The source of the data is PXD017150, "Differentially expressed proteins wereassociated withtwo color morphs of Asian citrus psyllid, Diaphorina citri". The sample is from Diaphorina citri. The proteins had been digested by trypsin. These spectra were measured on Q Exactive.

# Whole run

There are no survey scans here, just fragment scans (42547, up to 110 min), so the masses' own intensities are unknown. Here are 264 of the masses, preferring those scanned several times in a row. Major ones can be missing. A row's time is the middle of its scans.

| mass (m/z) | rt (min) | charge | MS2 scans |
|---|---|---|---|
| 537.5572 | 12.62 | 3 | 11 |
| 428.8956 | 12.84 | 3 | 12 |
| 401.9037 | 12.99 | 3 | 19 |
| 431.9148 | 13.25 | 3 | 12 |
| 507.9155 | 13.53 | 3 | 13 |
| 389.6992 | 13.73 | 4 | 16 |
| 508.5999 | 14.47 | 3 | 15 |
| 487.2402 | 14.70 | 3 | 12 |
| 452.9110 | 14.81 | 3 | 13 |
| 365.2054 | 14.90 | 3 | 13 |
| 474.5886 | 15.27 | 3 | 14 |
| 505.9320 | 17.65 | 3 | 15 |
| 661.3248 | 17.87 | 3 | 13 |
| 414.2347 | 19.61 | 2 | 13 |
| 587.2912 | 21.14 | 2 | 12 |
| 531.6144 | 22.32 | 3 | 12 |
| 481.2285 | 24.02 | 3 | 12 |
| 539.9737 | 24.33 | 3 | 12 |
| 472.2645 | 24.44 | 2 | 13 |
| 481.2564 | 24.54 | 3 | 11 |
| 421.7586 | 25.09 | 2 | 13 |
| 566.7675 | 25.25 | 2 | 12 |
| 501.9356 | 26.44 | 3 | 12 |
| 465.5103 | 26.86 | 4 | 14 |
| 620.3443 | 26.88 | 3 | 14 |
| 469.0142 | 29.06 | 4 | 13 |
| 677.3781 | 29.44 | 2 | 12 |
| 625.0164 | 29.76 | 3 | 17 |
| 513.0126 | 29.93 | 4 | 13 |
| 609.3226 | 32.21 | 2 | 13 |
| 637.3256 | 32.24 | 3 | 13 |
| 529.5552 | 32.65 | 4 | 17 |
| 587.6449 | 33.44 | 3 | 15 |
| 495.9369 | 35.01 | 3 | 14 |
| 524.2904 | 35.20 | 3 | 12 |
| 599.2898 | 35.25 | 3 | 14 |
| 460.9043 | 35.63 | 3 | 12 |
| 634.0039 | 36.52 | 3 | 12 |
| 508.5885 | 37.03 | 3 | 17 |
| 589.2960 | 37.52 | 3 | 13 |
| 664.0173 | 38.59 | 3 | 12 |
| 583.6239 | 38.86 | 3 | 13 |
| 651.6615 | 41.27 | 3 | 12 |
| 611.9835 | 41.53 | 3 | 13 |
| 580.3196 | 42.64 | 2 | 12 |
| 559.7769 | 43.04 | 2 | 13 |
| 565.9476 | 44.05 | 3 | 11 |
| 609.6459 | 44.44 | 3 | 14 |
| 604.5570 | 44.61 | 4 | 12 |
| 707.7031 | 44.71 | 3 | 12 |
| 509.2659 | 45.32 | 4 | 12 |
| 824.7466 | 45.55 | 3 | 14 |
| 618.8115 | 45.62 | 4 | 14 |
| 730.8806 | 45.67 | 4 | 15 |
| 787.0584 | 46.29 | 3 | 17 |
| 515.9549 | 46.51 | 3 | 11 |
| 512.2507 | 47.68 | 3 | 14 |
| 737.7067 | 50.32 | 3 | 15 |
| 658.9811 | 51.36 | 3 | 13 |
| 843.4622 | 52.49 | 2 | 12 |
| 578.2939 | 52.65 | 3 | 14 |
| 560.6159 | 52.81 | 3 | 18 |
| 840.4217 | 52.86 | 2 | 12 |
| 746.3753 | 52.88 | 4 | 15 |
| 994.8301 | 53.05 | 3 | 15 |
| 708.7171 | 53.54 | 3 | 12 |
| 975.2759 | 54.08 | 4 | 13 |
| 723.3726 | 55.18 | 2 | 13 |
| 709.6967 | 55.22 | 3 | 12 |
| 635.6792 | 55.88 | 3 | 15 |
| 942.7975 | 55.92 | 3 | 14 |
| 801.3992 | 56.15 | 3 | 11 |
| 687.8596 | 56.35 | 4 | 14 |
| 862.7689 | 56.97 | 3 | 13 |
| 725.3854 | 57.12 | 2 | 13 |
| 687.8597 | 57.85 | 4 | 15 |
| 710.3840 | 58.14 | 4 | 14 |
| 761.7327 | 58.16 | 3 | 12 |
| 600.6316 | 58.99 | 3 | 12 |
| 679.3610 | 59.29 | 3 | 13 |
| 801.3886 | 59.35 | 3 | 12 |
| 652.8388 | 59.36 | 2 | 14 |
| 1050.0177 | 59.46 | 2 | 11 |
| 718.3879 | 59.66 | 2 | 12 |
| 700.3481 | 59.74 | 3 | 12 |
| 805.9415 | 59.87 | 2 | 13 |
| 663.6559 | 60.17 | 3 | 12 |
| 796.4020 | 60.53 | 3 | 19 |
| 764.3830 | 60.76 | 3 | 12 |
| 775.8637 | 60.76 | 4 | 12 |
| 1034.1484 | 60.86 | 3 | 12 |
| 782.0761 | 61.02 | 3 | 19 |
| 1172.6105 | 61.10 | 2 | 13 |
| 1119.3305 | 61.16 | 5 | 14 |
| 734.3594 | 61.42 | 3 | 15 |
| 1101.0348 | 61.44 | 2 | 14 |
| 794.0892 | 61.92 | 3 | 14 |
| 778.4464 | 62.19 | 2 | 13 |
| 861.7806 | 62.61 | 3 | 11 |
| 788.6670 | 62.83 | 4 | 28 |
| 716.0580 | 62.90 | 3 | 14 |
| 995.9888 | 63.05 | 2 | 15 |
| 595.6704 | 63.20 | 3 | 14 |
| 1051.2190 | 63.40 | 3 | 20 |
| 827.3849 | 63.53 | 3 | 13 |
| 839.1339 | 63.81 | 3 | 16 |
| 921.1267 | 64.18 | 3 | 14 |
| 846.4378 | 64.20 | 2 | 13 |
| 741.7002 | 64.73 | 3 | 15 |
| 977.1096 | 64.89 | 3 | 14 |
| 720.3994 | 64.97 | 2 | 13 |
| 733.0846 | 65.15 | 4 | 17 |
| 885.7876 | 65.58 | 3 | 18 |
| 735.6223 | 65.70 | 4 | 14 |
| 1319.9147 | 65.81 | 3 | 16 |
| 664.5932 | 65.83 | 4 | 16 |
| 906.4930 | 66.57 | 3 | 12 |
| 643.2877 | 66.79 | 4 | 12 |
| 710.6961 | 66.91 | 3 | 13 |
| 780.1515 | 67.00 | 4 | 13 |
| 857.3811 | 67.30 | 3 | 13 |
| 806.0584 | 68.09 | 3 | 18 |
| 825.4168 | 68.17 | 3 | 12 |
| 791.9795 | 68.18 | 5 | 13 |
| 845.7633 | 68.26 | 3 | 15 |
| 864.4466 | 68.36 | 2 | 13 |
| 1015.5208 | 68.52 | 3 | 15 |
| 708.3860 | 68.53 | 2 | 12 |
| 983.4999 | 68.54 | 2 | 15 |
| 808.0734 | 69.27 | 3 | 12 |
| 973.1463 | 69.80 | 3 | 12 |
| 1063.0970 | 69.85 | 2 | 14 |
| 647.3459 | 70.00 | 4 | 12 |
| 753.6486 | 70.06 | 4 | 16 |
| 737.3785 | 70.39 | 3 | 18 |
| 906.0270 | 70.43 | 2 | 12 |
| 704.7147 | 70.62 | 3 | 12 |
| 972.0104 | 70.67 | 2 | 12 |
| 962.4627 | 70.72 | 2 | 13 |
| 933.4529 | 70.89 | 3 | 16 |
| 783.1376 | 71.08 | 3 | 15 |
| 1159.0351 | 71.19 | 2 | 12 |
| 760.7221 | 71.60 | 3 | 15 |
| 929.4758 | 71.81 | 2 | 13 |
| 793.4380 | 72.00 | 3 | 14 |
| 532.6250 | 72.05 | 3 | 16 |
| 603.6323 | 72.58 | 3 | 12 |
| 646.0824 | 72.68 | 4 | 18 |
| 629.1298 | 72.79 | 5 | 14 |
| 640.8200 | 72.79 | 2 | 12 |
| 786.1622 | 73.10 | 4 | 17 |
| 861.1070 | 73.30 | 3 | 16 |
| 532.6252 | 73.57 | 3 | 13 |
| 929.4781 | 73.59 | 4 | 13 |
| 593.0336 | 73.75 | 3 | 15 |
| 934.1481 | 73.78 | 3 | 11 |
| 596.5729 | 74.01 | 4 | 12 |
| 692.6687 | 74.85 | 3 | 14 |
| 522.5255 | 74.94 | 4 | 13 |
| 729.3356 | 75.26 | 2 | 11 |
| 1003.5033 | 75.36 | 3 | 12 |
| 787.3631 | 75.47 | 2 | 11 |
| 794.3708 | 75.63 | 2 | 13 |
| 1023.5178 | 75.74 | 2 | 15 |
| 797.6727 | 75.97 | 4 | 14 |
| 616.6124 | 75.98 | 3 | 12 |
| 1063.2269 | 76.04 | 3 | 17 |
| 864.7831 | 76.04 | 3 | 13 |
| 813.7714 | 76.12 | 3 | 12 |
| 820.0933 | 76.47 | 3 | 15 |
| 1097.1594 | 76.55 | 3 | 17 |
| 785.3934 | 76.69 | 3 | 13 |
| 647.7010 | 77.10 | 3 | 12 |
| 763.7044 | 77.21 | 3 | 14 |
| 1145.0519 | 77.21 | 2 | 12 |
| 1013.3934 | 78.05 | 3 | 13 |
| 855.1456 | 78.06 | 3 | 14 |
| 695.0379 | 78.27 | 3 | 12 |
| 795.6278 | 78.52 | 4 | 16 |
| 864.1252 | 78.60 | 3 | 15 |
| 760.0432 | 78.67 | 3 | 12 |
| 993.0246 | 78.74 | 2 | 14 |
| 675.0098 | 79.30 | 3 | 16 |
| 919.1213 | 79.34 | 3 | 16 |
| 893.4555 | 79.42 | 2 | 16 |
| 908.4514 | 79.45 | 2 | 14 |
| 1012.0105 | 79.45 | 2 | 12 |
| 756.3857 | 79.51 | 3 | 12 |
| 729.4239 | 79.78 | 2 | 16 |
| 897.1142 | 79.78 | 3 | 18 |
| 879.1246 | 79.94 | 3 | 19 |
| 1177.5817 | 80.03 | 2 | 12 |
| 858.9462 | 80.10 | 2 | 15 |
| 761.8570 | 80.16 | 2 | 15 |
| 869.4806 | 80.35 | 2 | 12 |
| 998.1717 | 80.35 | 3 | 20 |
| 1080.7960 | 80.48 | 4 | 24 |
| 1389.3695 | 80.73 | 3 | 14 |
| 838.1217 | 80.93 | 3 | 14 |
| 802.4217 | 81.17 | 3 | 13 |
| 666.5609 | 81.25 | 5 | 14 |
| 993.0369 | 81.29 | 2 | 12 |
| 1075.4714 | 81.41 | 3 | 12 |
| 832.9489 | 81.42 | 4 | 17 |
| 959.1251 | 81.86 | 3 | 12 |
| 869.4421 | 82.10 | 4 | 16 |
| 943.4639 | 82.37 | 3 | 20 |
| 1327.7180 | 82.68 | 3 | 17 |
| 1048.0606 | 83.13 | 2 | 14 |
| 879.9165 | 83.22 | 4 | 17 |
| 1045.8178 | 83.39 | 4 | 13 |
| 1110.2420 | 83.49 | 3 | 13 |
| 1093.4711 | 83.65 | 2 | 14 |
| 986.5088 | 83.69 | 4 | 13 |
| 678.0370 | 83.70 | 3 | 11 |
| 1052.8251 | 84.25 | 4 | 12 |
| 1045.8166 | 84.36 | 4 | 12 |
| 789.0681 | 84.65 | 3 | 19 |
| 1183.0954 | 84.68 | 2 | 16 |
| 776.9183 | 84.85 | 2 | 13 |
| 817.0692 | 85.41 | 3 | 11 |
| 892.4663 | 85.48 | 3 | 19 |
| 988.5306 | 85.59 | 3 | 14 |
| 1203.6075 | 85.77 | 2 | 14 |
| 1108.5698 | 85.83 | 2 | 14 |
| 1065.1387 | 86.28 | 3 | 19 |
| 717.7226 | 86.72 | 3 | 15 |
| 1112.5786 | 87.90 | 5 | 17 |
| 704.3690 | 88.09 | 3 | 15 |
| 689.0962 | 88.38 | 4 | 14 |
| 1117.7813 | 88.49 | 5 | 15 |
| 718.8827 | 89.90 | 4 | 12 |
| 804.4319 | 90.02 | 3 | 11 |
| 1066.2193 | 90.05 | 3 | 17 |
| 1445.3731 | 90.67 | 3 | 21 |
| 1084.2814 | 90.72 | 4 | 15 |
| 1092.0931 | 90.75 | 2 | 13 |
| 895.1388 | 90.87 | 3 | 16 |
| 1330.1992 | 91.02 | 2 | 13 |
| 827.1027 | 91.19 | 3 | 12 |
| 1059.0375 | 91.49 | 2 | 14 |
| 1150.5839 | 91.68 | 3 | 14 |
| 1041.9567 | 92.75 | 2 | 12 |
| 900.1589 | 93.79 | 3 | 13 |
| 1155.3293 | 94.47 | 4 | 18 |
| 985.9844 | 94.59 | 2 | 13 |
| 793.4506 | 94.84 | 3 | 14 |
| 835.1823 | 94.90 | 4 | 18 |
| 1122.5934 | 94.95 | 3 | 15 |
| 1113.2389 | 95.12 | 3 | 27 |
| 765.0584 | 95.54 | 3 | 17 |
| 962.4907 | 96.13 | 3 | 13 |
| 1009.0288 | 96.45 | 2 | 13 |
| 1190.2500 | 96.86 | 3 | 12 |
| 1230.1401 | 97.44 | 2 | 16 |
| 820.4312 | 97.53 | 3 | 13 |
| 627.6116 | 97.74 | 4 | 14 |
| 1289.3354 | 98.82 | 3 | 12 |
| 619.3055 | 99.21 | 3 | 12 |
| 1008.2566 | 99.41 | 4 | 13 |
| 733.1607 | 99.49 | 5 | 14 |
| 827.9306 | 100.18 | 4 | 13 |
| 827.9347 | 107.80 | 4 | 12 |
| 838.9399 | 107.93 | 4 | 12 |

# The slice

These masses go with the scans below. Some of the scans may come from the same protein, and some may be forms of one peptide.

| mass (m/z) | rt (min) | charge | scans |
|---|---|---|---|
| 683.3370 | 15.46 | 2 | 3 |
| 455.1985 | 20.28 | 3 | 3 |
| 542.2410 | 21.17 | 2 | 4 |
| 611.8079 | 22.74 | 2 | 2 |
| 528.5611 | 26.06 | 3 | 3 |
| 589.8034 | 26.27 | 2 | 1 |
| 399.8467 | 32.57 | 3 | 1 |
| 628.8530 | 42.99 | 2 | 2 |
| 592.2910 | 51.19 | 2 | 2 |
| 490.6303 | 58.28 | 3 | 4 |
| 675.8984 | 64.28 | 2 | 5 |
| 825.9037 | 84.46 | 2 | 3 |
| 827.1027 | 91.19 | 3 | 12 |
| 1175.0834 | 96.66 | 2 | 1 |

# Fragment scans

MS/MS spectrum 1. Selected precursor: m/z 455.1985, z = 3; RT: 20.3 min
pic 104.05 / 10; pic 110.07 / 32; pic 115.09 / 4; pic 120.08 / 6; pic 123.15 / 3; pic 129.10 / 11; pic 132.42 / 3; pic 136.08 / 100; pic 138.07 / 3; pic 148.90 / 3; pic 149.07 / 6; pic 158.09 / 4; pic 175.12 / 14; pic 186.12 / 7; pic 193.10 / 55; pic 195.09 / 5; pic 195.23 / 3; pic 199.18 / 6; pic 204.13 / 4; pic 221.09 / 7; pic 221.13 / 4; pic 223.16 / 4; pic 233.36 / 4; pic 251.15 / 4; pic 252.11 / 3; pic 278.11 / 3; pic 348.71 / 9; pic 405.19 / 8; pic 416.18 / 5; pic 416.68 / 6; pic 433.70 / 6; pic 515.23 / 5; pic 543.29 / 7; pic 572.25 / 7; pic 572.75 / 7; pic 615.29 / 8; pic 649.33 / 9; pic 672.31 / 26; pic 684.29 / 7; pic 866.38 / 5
First choice: GYGGYGHGYGYGR
Confidence in the match: 99%
Source protein: Neuropeptide-like protein 31 (LOC103512844, A0A1S3D757)
Peak annotations:
- imm(Y), 136.08
- a2, 193.10
- imm(H), 110.07
- y6, 672.31
- y1, 175.12
- y5, 615.29
- y7++, 405.19
- y11++ M+1, 572.75
- y11++, 572.25
- b2, 221.09
- y8++, 433.70
- y9++, 515.23
- internal GH, 195.09
- y8, 866.38
- y1-NH3, 158.09
- b3, 278.11

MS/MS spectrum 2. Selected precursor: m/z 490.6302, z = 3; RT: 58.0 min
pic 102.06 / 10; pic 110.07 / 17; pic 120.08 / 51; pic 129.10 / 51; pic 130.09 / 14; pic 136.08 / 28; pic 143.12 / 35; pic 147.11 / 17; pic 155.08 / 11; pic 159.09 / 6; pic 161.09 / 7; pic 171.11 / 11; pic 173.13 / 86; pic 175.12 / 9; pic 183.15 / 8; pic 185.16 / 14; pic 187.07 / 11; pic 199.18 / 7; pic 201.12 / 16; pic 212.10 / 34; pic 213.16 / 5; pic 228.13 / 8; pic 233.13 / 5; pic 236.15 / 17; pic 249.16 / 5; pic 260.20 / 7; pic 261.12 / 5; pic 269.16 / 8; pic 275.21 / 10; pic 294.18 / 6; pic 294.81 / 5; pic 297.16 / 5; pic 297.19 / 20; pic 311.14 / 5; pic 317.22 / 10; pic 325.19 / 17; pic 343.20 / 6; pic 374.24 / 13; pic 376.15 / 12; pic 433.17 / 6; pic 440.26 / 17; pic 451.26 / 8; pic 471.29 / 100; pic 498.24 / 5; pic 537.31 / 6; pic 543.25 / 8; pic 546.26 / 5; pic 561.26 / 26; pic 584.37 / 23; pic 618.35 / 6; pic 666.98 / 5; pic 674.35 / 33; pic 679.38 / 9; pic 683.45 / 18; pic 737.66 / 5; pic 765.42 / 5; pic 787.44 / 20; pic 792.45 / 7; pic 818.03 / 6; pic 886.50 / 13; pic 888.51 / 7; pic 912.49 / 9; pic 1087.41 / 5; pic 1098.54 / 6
First choice: KGPYDILVLPGGLK
Confidence in the match: 99%
Source protein: Glutathione-independent glyoxalase DJR-1.1-like (LOC103506956, A0A1S3CX43)
Peak annotations:
- y5, 471.29
- y1-H2O, 129.10
- internal PGG, 212.10
- b6, 674.35
- imm(Y), 136.08
- b5, 561.26
- y6, 584.37
- b7, 787.44
- y7, 683.45
- internal LPGG, 325.19
- y1, 147.11
- y5++, 236.15
- y1-NH3, 130.09
- y4, 374.24
- b8, 886.50
- internal PYD, 376.15
- y3, 317.22
- b5-H2O, 543.25
- internal GGL, 228.13
- y2, 260.20
- internal GPYD, 433.17

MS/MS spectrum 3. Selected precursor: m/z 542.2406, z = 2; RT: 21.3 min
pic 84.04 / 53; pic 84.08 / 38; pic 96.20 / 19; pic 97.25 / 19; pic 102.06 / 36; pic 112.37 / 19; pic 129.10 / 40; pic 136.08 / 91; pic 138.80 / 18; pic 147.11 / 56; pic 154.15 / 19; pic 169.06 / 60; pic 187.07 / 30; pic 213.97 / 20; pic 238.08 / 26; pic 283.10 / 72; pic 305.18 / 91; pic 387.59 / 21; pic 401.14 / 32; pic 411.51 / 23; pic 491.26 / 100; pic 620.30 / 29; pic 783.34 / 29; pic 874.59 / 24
First choice: unidentified

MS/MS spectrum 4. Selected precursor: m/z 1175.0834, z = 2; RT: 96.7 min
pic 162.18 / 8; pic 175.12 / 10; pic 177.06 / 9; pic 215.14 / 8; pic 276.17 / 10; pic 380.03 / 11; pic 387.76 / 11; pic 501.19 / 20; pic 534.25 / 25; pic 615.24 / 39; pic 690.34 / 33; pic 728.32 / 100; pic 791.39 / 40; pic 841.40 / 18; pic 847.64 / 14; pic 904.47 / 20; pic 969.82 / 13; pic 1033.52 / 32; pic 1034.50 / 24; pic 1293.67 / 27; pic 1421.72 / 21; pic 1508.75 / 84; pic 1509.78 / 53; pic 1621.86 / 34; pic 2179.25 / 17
First choice: [+42.0106]-SDQQNLISQFIEITGVEETR
Confidence in the match: 99%
Source protein: NSFL1 cofactor p47 (LOC103519175, A0A3Q0JDP3)
Peak annotations:
- b6, 728.32
- y13, 1508.75
- y7, 791.39
- b5, 615.24
- y14, 1621.86
- y6, 690.34
- y9, 1033.52
- y11, 1293.67
- y4, 534.25
- y12, 1421.72
- y8, 904.47
- b4, 501.19
- b7, 841.40
- y2, 276.17
- y1, 175.12
- internal IT, 215.14

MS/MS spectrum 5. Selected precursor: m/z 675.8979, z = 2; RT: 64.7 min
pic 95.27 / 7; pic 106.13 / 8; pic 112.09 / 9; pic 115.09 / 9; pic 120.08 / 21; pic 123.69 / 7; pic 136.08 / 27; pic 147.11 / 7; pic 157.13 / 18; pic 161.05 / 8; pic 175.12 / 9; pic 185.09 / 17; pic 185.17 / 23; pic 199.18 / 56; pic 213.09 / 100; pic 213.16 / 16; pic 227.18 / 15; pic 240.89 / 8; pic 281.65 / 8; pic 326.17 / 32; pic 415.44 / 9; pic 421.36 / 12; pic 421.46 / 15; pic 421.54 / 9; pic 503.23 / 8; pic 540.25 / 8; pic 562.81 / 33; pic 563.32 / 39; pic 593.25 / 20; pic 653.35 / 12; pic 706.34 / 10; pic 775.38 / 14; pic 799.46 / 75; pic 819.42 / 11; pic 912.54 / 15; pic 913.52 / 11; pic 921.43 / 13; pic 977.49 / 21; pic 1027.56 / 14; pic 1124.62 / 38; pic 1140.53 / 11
First choice: ILPDLPLEEALK
Confidence in the match: 90%
Source protein: Glutathione-independent glyoxalase DJR-1.1-like (LOC103506956, A0A1S3CX43)
Peak annotations:
- y7, 799.46
- a2, 199.18
- y10++ M+1, 563.32
- y10, 1124.62
- y10++, 562.81
- internal LPD, 326.17
- y8, 912.54
- b2, 227.18
- y9, 1027.56
- internal PLEEAL, 653.35
- y1, 147.11
Likely interfering peptide: VLYASLLTAC[+45.9877]PR, 2+, precursor 676.86. Ions: y1 175.12, b2 213.16, y5 593.25, y6 706.34, y7 819.42, y9 977.49

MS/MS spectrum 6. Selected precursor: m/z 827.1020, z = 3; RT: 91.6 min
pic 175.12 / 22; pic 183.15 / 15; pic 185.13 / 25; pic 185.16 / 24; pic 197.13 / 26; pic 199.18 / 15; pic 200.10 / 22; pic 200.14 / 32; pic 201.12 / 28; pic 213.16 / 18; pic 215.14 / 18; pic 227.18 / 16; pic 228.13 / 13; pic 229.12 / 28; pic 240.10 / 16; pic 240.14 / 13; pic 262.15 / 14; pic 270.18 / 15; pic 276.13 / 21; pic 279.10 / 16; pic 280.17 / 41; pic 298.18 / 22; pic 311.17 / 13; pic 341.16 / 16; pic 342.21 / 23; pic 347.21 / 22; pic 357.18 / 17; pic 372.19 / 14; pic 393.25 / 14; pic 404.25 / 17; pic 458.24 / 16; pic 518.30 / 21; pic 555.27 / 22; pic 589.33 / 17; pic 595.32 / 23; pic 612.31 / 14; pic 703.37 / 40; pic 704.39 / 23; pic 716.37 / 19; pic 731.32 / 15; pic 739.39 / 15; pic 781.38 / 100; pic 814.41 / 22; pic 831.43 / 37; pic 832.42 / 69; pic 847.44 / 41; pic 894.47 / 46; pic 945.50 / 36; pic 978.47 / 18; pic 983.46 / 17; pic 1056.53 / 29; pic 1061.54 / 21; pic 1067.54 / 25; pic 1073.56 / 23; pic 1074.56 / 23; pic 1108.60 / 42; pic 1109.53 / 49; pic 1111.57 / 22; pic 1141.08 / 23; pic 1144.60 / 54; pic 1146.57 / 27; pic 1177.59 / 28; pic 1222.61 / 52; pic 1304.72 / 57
First choice: no reliable match

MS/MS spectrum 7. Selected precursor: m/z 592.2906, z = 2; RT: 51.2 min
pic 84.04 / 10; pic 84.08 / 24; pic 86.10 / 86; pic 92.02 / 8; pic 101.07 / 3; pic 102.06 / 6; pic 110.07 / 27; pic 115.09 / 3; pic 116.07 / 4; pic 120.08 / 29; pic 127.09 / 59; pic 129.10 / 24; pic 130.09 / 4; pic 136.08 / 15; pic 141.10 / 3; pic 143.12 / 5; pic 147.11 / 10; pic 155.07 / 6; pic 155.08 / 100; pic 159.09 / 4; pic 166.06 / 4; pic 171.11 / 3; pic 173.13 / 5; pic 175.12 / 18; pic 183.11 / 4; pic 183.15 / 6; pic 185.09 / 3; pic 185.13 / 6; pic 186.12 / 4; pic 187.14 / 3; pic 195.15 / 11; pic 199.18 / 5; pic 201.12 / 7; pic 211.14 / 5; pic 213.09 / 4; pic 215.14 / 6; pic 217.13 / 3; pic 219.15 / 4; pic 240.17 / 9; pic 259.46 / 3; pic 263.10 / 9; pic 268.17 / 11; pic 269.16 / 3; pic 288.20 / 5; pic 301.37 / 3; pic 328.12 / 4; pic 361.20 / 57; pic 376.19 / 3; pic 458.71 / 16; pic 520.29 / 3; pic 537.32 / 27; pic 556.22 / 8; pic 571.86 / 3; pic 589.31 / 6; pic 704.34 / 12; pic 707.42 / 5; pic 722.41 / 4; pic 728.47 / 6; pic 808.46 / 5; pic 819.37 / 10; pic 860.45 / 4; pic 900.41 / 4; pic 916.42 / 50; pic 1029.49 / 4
First choice: GPLPDDLDWR
Confidence in the match: 99%
Source protein: Cathepsin F-like (LOC103506211, A0A3Q0ILK5)
Peak annotations:
- b2, 155.08
- imm(L/I), 86.10
- a2, 127.09
- y2, 361.20
- y7, 916.42
- y1, 175.12
- y7++, 458.71
- y5, 704.34
- b3, 268.17
- y6, 819.37
- a3, 240.17
- internal PDDLD, 556.22
- internal PL-CO, 183.15
- y4, 589.31
- internal PL, 211.14
- y8, 1029.49
- internal PD, 213.09
- imm(W), 159.09
- internal PD-CO, 185.09

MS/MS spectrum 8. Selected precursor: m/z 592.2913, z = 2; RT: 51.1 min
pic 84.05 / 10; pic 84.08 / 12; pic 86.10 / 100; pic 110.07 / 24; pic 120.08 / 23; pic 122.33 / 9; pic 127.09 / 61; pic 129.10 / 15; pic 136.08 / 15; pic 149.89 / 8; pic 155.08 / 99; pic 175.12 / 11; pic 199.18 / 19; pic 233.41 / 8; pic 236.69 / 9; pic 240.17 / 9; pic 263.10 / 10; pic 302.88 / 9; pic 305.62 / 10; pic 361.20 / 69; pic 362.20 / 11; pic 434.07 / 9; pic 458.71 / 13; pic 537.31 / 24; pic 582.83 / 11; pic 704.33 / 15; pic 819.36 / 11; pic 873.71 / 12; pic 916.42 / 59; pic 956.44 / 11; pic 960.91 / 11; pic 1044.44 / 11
Same precursor as scan 7 and at about the same time. Recurring here: that scan's b2, y1, y2, y5, y6, y7 and y7++.
First choice: GPLPDDLDWR
Confidence in the match: 99%
Source protein: Cathepsin F-like (LOC103506211, A0A3Q0ILK5)
Peak annotations:
- imm(L/I), 86.10
- b2, 155.08
- y2, 361.20
- a2, 127.09
- y7, 916.42
- y5, 704.33
- y7++, 458.71
- y1, 175.12
- y6, 819.36
- a3, 240.17

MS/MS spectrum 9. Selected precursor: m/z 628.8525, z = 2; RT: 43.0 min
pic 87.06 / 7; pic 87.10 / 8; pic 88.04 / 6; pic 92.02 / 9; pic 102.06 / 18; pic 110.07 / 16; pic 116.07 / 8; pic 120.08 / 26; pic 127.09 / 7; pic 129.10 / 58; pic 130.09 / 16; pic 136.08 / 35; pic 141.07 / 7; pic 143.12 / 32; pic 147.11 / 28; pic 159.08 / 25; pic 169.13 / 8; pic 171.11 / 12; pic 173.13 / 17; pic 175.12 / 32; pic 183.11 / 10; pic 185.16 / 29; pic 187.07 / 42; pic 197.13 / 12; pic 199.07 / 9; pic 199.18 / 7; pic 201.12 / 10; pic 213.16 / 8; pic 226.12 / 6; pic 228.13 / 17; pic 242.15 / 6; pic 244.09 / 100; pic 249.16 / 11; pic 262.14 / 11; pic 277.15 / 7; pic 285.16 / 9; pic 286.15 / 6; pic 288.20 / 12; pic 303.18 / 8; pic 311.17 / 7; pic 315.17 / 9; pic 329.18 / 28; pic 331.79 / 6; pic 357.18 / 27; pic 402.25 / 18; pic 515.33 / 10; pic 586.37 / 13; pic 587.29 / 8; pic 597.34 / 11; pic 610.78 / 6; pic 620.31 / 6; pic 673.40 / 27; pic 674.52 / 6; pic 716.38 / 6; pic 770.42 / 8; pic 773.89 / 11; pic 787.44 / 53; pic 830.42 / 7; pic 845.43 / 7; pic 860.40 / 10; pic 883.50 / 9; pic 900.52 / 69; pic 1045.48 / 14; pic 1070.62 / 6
First choice: DAGILNSAIVQR
Confidence in the match: 99%
Source protein: NSFL1 cofactor p47 (LOC103519175, A0A3Q0JDP3)
Peak annotations:
- b3, 244.09
- y8, 900.52
- y7, 787.44
- b2, 187.07
- internal GI-CO, 143.12
- y1, 175.12
- internal IV-CO, 185.16
- a4, 329.18
- b4, 357.18
- y6, 673.40
- a2, 159.08
- y3, 402.25
- internal LN, 228.13
- y5, 586.37
- internal GI, 171.11
- y4, 515.33
- internal LNS, 315.17
- y8-NH3, 883.50
- y2, 303.18
- y7-NH3, 770.42
- internal IV, 213.16
- imm(N), 87.06
- y2-NH3, 286.15
- y10, 1070.62
- internal AGI, 242.15
- a1, 88.04

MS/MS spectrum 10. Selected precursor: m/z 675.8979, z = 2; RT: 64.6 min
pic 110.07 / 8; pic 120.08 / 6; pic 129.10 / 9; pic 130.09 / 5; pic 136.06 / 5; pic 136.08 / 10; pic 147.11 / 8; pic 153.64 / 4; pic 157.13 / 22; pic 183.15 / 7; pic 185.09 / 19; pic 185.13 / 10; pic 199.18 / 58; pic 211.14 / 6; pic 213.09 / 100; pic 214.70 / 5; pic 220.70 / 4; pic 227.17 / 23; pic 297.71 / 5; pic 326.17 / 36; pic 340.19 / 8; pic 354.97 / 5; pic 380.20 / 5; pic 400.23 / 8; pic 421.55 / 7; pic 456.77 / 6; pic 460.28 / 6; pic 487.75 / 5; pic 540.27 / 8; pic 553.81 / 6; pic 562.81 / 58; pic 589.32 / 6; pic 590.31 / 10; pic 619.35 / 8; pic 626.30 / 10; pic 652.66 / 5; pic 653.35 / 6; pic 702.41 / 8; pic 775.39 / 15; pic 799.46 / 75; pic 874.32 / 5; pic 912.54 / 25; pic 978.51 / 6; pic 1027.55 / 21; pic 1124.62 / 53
Same precursor as scan 5 and at about the same time. Shared peaks include that scan's b2, y1, y7, y8, y9, y10 and y10++.
First choice: ILPDLPLEEALK
Confidence in the match: 99%
Source protein: Glutathione-independent glyoxalase DJR-1.1-like (LOC103506956, A0A1S3CX43)
Peak annotations:
- internal PD, 213.09
- y7, 799.46
- y10++, 562.81
- a2, 199.18
- y10, 1124.62
- internal LPD, 326.17
- y8, 912.54
- b2, 227.17
- internal AL-CO, 157.13
- y9, 1027.55
- internal PD-CO, 185.09
- internal AL, 185.13
- y1-H2O, 129.10
- internal PLE, 340.19
- y1, 147.11
- y7++, 400.23
- internal PLEEA, 540.27
- y6, 702.41
- y11++, 619.35
- internal LP-CO, 183.15
- internal LP, 211.14
- y8++, 456.77
- y5, 589.32
- y10-H2O++, 553.81
- y4, 460.28
- internal PLEEAL, 653.35
- y1-NH3, 130.09

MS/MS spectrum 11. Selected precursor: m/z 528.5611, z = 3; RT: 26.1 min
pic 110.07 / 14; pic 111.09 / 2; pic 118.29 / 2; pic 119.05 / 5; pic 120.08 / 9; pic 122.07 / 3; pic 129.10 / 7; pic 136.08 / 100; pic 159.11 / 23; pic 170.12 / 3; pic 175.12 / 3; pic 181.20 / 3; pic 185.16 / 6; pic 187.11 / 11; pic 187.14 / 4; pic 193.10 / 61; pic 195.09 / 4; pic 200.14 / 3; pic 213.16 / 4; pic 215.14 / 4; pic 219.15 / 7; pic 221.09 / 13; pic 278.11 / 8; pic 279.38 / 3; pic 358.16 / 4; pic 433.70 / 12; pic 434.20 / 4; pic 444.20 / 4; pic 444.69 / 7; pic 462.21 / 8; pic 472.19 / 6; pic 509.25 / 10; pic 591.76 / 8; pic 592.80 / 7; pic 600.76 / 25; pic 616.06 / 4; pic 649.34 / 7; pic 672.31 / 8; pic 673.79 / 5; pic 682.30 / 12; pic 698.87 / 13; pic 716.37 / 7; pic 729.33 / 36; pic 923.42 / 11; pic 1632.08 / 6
First choice: GYYGGYGHGYGGYGR
Confidence in the match: 99%
Source protein: Neuropeptide-like protein 31 (LOC103512844, A0A1S3D757)
Peak annotations:
- imm(Y), 136.08
- a2, 193.10
- y7, 729.33
- y12++, 600.76
- imm(H), 110.07
- b2, 221.09
- y8++, 433.70
- y13++, 682.30
- y9, 923.42
- y5, 509.25
- y6, 672.31
- internal YGG, 278.11
- y9++, 462.21
- internal GH, 195.09
- y1, 175.12

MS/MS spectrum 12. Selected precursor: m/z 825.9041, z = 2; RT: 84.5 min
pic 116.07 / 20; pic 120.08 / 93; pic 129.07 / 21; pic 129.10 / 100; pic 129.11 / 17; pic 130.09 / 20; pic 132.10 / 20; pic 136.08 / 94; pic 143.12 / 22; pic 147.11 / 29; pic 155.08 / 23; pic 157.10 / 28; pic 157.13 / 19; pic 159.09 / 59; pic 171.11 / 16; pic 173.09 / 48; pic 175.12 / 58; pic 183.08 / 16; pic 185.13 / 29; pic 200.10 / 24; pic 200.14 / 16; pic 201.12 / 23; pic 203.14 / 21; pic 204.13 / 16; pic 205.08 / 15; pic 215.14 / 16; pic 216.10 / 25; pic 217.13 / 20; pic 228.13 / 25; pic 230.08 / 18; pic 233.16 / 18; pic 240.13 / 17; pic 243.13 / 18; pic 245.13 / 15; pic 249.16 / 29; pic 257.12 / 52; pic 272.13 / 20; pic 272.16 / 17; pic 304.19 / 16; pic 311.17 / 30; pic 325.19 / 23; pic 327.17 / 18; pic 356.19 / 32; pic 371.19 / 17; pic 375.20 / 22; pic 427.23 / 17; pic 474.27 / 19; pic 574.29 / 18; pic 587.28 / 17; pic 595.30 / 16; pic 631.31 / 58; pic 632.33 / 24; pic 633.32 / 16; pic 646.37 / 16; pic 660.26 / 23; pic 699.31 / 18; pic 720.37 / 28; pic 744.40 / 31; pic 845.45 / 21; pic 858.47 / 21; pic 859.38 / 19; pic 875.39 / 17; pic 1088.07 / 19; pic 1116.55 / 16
First choice: not identified

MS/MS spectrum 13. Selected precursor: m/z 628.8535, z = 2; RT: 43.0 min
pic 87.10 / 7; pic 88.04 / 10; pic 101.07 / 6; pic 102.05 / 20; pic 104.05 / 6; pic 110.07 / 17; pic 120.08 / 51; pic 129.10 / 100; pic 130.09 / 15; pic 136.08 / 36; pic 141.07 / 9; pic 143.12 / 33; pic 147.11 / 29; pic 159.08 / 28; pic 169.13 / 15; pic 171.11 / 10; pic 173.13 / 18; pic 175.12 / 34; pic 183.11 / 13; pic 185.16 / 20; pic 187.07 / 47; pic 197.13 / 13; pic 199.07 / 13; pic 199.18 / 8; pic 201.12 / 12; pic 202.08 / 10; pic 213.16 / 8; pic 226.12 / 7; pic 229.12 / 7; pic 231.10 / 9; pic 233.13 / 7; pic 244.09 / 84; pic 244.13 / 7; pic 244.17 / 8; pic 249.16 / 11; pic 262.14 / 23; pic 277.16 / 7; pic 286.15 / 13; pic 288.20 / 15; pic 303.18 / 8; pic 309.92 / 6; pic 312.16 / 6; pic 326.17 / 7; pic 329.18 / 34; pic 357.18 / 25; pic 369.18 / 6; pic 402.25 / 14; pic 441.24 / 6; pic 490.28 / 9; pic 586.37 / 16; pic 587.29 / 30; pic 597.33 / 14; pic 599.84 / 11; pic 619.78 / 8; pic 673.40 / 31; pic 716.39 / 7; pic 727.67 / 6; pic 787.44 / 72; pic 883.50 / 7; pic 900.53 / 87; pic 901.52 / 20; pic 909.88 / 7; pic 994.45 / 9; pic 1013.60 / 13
Same precursor as scan 9 and at about the same time. Recurring here: that scan's b4, y1, y2, y3, y5, y6, y7 and y8.
First choice: DAGILNSAIVQR
Confidence in the match: 99%
Source protein: NSFL1 cofactor p47 (LOC103519175, A0A3Q0JDP3)
Peak annotations:
- y8, 900.53
- b3, 244.09
- y7, 787.44
- b2, 187.07
- a4, 329.18
- y1, 175.12
- y6, 673.40
- a2, 159.08
- b4, 357.18
- y5, 586.37
- y3, 402.25
- y2-NH3, 286.15
- a1, 88.04
- y2, 303.18
- y8-NH3, 883.50
- imm(Q), 101.07

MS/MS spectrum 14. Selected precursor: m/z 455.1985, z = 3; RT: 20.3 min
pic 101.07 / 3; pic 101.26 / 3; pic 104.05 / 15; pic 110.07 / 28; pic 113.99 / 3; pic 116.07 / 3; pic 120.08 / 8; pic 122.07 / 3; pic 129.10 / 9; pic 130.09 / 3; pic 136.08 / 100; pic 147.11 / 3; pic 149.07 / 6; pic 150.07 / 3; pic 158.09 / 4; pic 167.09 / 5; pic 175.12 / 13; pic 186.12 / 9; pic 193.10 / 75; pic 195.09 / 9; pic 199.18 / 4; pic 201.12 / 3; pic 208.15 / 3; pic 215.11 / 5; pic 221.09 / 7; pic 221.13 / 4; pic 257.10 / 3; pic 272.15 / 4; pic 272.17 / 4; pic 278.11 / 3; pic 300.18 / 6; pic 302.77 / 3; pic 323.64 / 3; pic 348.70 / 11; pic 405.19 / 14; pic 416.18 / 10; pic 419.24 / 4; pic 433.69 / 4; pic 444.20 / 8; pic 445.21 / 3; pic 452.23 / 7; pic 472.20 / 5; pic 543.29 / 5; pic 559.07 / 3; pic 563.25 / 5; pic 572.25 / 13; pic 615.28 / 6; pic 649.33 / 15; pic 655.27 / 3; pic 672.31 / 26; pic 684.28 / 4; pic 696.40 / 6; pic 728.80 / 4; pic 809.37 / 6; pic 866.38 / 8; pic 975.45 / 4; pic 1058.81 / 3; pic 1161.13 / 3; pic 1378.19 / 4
Same precursor as scan 1 and at about the same time. Recurring here: scan 1's b3, y1, y5, y6, y7++, y8, y8++ and y11++.
First choice: GYGGYGHGYGYGR
Confidence in the match: 99%
Source protein: Neuropeptide-like protein 31 (LOC103512844, A0A1S3D757)
Peak annotations:
- imm(Y), 136.08
- a2, 193.10
- imm(H), 110.07
- y6, 672.31
- y7++, 405.19
- y1, 175.12
- y11++, 572.25
- internal GH, 195.09
- y8, 866.38
- b2, 221.09
- y4, 452.23
- y7, 809.37
- y5, 615.28
- y2-NH3, 215.11
- internal GH-CO, 167.09
- y8++, 433.69
- y1-NH3, 158.09
- b3, 278.11

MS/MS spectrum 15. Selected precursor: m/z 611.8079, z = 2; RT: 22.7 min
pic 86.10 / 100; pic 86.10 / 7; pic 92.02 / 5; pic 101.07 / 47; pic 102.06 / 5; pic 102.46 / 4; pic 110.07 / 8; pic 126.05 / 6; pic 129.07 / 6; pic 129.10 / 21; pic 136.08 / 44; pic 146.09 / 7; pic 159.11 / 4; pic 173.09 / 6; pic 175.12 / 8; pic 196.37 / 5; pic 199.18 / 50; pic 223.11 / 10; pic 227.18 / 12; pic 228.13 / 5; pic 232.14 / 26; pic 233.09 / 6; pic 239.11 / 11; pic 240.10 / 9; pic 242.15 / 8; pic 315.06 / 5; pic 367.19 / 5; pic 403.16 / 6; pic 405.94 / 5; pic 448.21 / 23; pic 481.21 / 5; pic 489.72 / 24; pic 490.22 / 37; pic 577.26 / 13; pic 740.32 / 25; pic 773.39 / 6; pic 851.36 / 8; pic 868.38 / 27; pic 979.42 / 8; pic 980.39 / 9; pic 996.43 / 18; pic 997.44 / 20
First choice: LLQQYESEGR
Confidence in the match: 99%
Source protein: Glutathione-independent glyoxalase DJR-1.1-like (LOC103506956, A0A1S3CX43)
Peak annotations:
- imm(L/I), 86.10
- a2, 199.18
- imm(Q), 101.07
- imm(Y), 136.08
- y7, 868.38
- y2, 232.14
- y6, 740.32
- y8-H2O++, 489.72
- y4, 448.21
- y8 M+1, 997.44
- y8, 996.43
- y5, 577.26
- b2, 227.18
- y8-NH3, 979.42
- y1, 175.12
- internal LQ, 242.15
- y7-NH3, 851.36
- imm(E), 102.06

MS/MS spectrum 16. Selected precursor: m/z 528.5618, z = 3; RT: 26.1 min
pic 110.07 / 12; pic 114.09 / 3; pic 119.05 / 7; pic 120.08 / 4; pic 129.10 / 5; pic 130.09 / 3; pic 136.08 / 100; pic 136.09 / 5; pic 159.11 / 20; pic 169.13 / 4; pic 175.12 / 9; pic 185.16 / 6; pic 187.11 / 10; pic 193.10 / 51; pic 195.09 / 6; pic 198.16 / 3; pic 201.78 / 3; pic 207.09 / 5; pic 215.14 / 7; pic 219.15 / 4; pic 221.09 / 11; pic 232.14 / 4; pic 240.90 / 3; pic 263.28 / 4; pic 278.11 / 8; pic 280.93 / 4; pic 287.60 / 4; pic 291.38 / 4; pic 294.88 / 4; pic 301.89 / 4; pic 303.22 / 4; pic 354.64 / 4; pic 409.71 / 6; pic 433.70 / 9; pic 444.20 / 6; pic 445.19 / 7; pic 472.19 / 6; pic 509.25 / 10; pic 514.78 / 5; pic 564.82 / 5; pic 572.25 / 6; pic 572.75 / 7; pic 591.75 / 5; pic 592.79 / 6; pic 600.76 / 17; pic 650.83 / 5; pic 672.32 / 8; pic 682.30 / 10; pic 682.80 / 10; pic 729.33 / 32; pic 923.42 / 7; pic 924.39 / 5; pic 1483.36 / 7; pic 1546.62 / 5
Same precursor as scan 11 and at about the same time. Recurring here: scan 11's y1, y5, y6, y7, y8++, y9, y12++ and y13++.
First choice: GYYGGYGHGYGGYGR
Confidence in the match: 99%
Source protein: Neuropeptide-like protein 31 (LOC103512844, A0A1S3D757)
Peak annotations:
- imm(Y), 136.08
- a2, 193.10
- y7, 729.33
- y12++, 600.76
- imm(H), 110.07
- b2, 221.09
- y13++ M+1, 682.80
- y5, 509.25
- y13++, 682.30
- y8++, 433.70
- y1, 175.12
- internal YGG, 278.11
- y6, 672.32
- y9, 923.42
- y11++ M+1, 572.75
- y11++, 572.25
- internal GH, 195.09
- y2, 232.14

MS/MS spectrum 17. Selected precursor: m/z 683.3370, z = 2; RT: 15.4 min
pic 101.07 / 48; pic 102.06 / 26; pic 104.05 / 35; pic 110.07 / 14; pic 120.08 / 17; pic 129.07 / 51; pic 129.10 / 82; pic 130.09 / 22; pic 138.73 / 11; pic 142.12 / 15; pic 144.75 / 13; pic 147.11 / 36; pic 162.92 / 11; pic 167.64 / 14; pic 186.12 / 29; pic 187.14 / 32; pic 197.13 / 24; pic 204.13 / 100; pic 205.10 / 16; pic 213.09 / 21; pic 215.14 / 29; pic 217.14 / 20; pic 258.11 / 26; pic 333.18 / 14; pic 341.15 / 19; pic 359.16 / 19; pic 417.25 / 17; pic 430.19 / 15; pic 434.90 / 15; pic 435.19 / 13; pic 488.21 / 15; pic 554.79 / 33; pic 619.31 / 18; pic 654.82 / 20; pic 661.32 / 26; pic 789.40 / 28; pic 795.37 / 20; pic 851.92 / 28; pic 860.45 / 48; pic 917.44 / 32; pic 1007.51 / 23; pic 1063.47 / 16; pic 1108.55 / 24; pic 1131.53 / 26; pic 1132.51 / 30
First choice: GAETFAKDENVGK
Confidence in the match: 99%
Source protein: Glutathione-independent glyoxalase DJR-1.1-like (LOC103506956, A0A1S3CX43)
Peak annotations:
- y2, 204.13
- y1-H2O, 129.10
- b2, 129.07
- a2, 101.07
- y8, 860.45
- y1, 147.11
- y10++, 554.79
- y2-H2O, 186.12
- y7, 789.40
- imm(E), 102.06
- b3, 258.11
- y6, 661.32
- y10, 1108.55
- y9, 1007.51
- y1-NH3, 130.09
- y12++, 654.82
- b4, 359.16
- b4-H2O, 341.15
- y11++, 619.31
- imm(F), 120.08
- y4, 417.25
- b10, 1063.47
- b5-H2O, 488.21

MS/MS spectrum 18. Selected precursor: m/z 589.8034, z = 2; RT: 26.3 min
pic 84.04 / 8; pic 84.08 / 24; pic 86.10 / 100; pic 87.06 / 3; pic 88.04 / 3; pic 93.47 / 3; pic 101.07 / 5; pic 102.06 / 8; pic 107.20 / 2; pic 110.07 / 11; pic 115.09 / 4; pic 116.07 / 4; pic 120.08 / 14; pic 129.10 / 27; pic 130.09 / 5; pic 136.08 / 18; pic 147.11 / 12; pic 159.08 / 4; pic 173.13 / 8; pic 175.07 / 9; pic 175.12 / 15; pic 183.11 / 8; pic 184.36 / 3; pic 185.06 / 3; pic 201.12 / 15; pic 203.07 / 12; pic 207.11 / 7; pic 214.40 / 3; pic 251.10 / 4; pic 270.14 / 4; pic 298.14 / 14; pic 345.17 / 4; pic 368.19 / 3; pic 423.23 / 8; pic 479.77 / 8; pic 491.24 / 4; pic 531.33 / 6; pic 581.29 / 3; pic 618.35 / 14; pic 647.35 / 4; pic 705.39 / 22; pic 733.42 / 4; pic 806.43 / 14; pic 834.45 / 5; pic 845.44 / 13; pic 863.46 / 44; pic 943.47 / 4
First choice: DSLGTSSGSLVR
Confidence in the match: 99%
Source protein: Uncharacterized protein LOC108251946 (LOC108251946, A0A3Q0IQW1)
Peak annotations:
- imm(L/I), 86.10
- y9, 863.46
- y7, 705.39
- internal SL, 201.12
- y1, 175.12
- y6, 618.35
- y8, 806.43
- b3-H2O, 298.14
- y9-H2O, 845.44
- b2, 203.07
- a2, 175.07
- internal SL-CO, 173.13
- internal SL-H2O, 183.11
- y10-H2O++, 479.77
- y9-H2O++, 423.23
- y5, 531.33
- internal SGSL, 345.17
- internal GT, 159.08
- a1, 88.04
- b2-H2O, 185.06
- prec-NH3++, 581.29

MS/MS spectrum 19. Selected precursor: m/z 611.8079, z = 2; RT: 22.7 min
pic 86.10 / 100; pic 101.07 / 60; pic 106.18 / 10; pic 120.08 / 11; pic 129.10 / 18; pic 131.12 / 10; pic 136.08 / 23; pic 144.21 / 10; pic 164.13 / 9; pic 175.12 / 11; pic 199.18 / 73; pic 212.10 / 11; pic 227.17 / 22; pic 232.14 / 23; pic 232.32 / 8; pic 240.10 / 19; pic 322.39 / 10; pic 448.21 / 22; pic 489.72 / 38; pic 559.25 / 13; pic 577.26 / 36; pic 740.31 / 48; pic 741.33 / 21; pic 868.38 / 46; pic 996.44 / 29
Same precursor as scan 15 and at about the same time. The peaks in common include that scan's b2, y1, y2, y4, y5, y6, y7 and y8.
First choice: LLQQYESEGR
Confidence in the match: 99%
Source protein: Glutathione-independent glyoxalase DJR-1.1-like (LOC103506956, A0A1S3CX43)
Peak annotations:
- imm(L/I), 86.10
- a2, 199.18
- imm(Q), 101.07
- y6, 740.31
- y7, 868.38
- y8-H2O++, 489.72
- y5, 577.26
- y8, 996.44
- imm(Y), 136.08
- y2, 232.14
- b2, 227.17
- y4, 448.21
- y5-H2O, 559.25
- y1, 175.12

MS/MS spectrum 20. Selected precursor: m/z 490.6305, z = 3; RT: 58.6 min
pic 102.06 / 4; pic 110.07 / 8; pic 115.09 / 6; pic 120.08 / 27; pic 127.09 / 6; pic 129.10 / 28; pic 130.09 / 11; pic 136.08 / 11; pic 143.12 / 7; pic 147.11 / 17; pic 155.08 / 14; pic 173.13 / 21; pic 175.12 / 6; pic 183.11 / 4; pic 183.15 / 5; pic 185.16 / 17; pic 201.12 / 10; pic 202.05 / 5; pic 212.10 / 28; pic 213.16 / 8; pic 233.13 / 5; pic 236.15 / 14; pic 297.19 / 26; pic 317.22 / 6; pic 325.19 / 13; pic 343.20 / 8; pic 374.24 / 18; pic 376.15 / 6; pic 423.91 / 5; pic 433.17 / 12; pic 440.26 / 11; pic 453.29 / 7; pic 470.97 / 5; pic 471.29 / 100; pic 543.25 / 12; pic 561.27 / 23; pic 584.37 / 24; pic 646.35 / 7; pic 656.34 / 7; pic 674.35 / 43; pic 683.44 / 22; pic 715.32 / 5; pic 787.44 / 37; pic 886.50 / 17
Same precursor as scan 2. Shared peaks include scan 2's b8, y1, y3, y4, y5, y5++, y6 and y7.
First choice: KGPYDILVLPGGLK
Confidence in the match: 99%
Source protein: Glutathione-independent glyoxalase DJR-1.1-like (LOC103506956, A0A1S3CX43)
Peak annotations:
- y5, 471.29
- b6, 674.35
- b7, 787.44
- internal PGG, 212.10
- y1-H2O, 129.10
- y6, 584.37
- b5, 561.27
- y7, 683.44
- y4, 374.24
- b8, 886.50
- y1, 147.11
- internal LV-CO, 185.16
- y5++, 236.15
- internal GP, 155.08
- internal LPGG, 325.19
- b5-H2O, 543.25
- internal GPYD, 433.17
- y1-NH3, 130.09
- imm(Y), 136.08
- internal LV, 213.16
- b6-H2O, 656.34
- a6, 646.35
- internal PYD, 376.15
- y3, 317.22
- internal GP-CO, 127.09

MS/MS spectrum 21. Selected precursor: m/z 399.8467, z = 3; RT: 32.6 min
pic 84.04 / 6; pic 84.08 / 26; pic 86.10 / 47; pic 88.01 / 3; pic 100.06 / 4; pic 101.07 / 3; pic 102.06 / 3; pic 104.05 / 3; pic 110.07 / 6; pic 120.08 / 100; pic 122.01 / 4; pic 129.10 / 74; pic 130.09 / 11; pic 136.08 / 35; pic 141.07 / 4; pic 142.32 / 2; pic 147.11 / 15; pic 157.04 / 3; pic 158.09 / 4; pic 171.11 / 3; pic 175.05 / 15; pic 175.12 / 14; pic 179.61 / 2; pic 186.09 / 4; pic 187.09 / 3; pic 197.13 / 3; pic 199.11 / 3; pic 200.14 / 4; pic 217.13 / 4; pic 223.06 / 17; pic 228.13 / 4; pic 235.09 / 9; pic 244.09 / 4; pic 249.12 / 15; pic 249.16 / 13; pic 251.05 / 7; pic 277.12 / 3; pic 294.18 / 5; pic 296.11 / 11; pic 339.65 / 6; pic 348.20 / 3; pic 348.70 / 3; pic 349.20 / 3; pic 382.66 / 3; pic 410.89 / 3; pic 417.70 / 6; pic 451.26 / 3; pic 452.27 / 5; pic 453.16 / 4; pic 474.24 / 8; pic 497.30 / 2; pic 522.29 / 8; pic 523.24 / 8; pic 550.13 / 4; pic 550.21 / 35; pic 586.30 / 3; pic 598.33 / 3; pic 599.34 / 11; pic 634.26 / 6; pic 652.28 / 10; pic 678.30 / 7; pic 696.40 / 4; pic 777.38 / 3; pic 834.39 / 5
First choice: not identified

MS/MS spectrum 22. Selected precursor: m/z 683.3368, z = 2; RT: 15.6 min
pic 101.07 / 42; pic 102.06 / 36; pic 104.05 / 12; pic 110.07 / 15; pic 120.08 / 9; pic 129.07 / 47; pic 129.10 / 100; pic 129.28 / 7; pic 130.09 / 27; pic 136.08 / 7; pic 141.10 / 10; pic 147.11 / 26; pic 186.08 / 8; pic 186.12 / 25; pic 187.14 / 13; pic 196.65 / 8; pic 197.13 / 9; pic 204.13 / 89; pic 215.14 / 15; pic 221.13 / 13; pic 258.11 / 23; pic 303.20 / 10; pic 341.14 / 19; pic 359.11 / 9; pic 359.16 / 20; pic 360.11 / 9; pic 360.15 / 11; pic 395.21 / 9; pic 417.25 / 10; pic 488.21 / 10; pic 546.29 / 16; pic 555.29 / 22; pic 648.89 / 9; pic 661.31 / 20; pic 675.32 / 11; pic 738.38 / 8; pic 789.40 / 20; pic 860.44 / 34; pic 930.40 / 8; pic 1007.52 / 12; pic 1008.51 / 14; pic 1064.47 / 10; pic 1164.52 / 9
The same precursor as scan 17 and at about the same time. Recurring here: that scan's b4, y1, y2, y4, y6, y7, y8 and y9.
First choice: GAETFAKDENVGK
Confidence in the match: 99%
Source protein: Glutathione-independent glyoxalase DJR-1.1-like (LOC103506956, A0A1S3CX43)
Peak annotations:
- y1-H2O, 129.10
- y2, 204.13
- b2, 129.07
- a2, 101.07
- imm(E), 102.06
- y8, 860.44
- y1-NH3, 130.09
- y1, 147.11
- y2-H2O, 186.12
- b3, 258.11
- y6, 661.31
- y7, 789.40
- b4, 359.16
- b4-H2O, 341.14
- y5, 546.29
- y9 M+1, 1008.51
- y9, 1007.52
- y4, 417.25
- b5-H2O, 488.21
- y3, 303.20
- imm(F), 120.08
- y7++, 395.21

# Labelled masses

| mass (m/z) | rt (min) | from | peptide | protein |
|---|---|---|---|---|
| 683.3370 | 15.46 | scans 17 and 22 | GAETFAKDENVGK | Glutathione-independent glyoxalase DJR-1.1-like (A0A1S3CX43) |
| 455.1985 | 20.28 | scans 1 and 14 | GYGGYGHGYGYGR | Neuropeptide-like protein 31 (A0A1S3D757) |
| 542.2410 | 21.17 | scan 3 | not assigned | - |
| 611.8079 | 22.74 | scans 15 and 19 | LLQQYESEGR | Glutathione-independent glyoxalase DJR-1.1-like (A0A1S3CX43) |
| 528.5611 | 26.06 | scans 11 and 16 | GYYGGYGHGYGGYGR | Neuropeptide-like protein 31 (A0A1S3D757) |
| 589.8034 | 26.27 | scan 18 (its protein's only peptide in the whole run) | DSLGTSSGSLVR | Uncharacterized protein LOC108251946 (A0A3Q0IQW1) (rests on one peptide) |
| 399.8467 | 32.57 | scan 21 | not assigned | - |
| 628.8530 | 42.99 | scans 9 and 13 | DAGILNSAIVQR | NSFL1 cofactor p47 (A0A3Q0JDP3) |
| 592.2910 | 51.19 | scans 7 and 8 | GPLPDDLDWR | Cathepsin F-like (A0A3Q0ILK5) |
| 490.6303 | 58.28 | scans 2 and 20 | KGPYDILVLPGGLK | Glutathione-independent glyoxalase DJR-1.1-like (A0A1S3CX43) |
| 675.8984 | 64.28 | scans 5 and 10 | ILPDLPLEEALK | Glutathione-independent glyoxalase DJR-1.1-like (A0A1S3CX43) |
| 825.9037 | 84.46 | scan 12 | not assigned | - |
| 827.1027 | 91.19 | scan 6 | not assigned | - |
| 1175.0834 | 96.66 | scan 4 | [+42.0106]-SDQQNLISQFIEITGVEETR | NSFL1 cofactor p47 (A0A3Q0JDP3) |

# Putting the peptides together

- Scans 1, 11, 14 and 16: 2 peptides of Neuropeptide-like protein 31 (LOC103512844, A0A1S3D757). These scans cover residues 47-74 of its 94 residues.
- Scans 2, 5, 10, 15, 17, 19, 20 and 22: 4 peptides of Glutathione-independent glyoxalase DJR-1.1-like (LOC103506956, A0A1S3CX43). These scans cover residues 63-111 of its 161 residues.
- Scans 4, 9 and 13: 2 peptides of NSFL1 cofactor p47 (LOC103519175, A0A3Q0JDP3). These scans cover residues 2-21 and 304-315 of its 317 residues.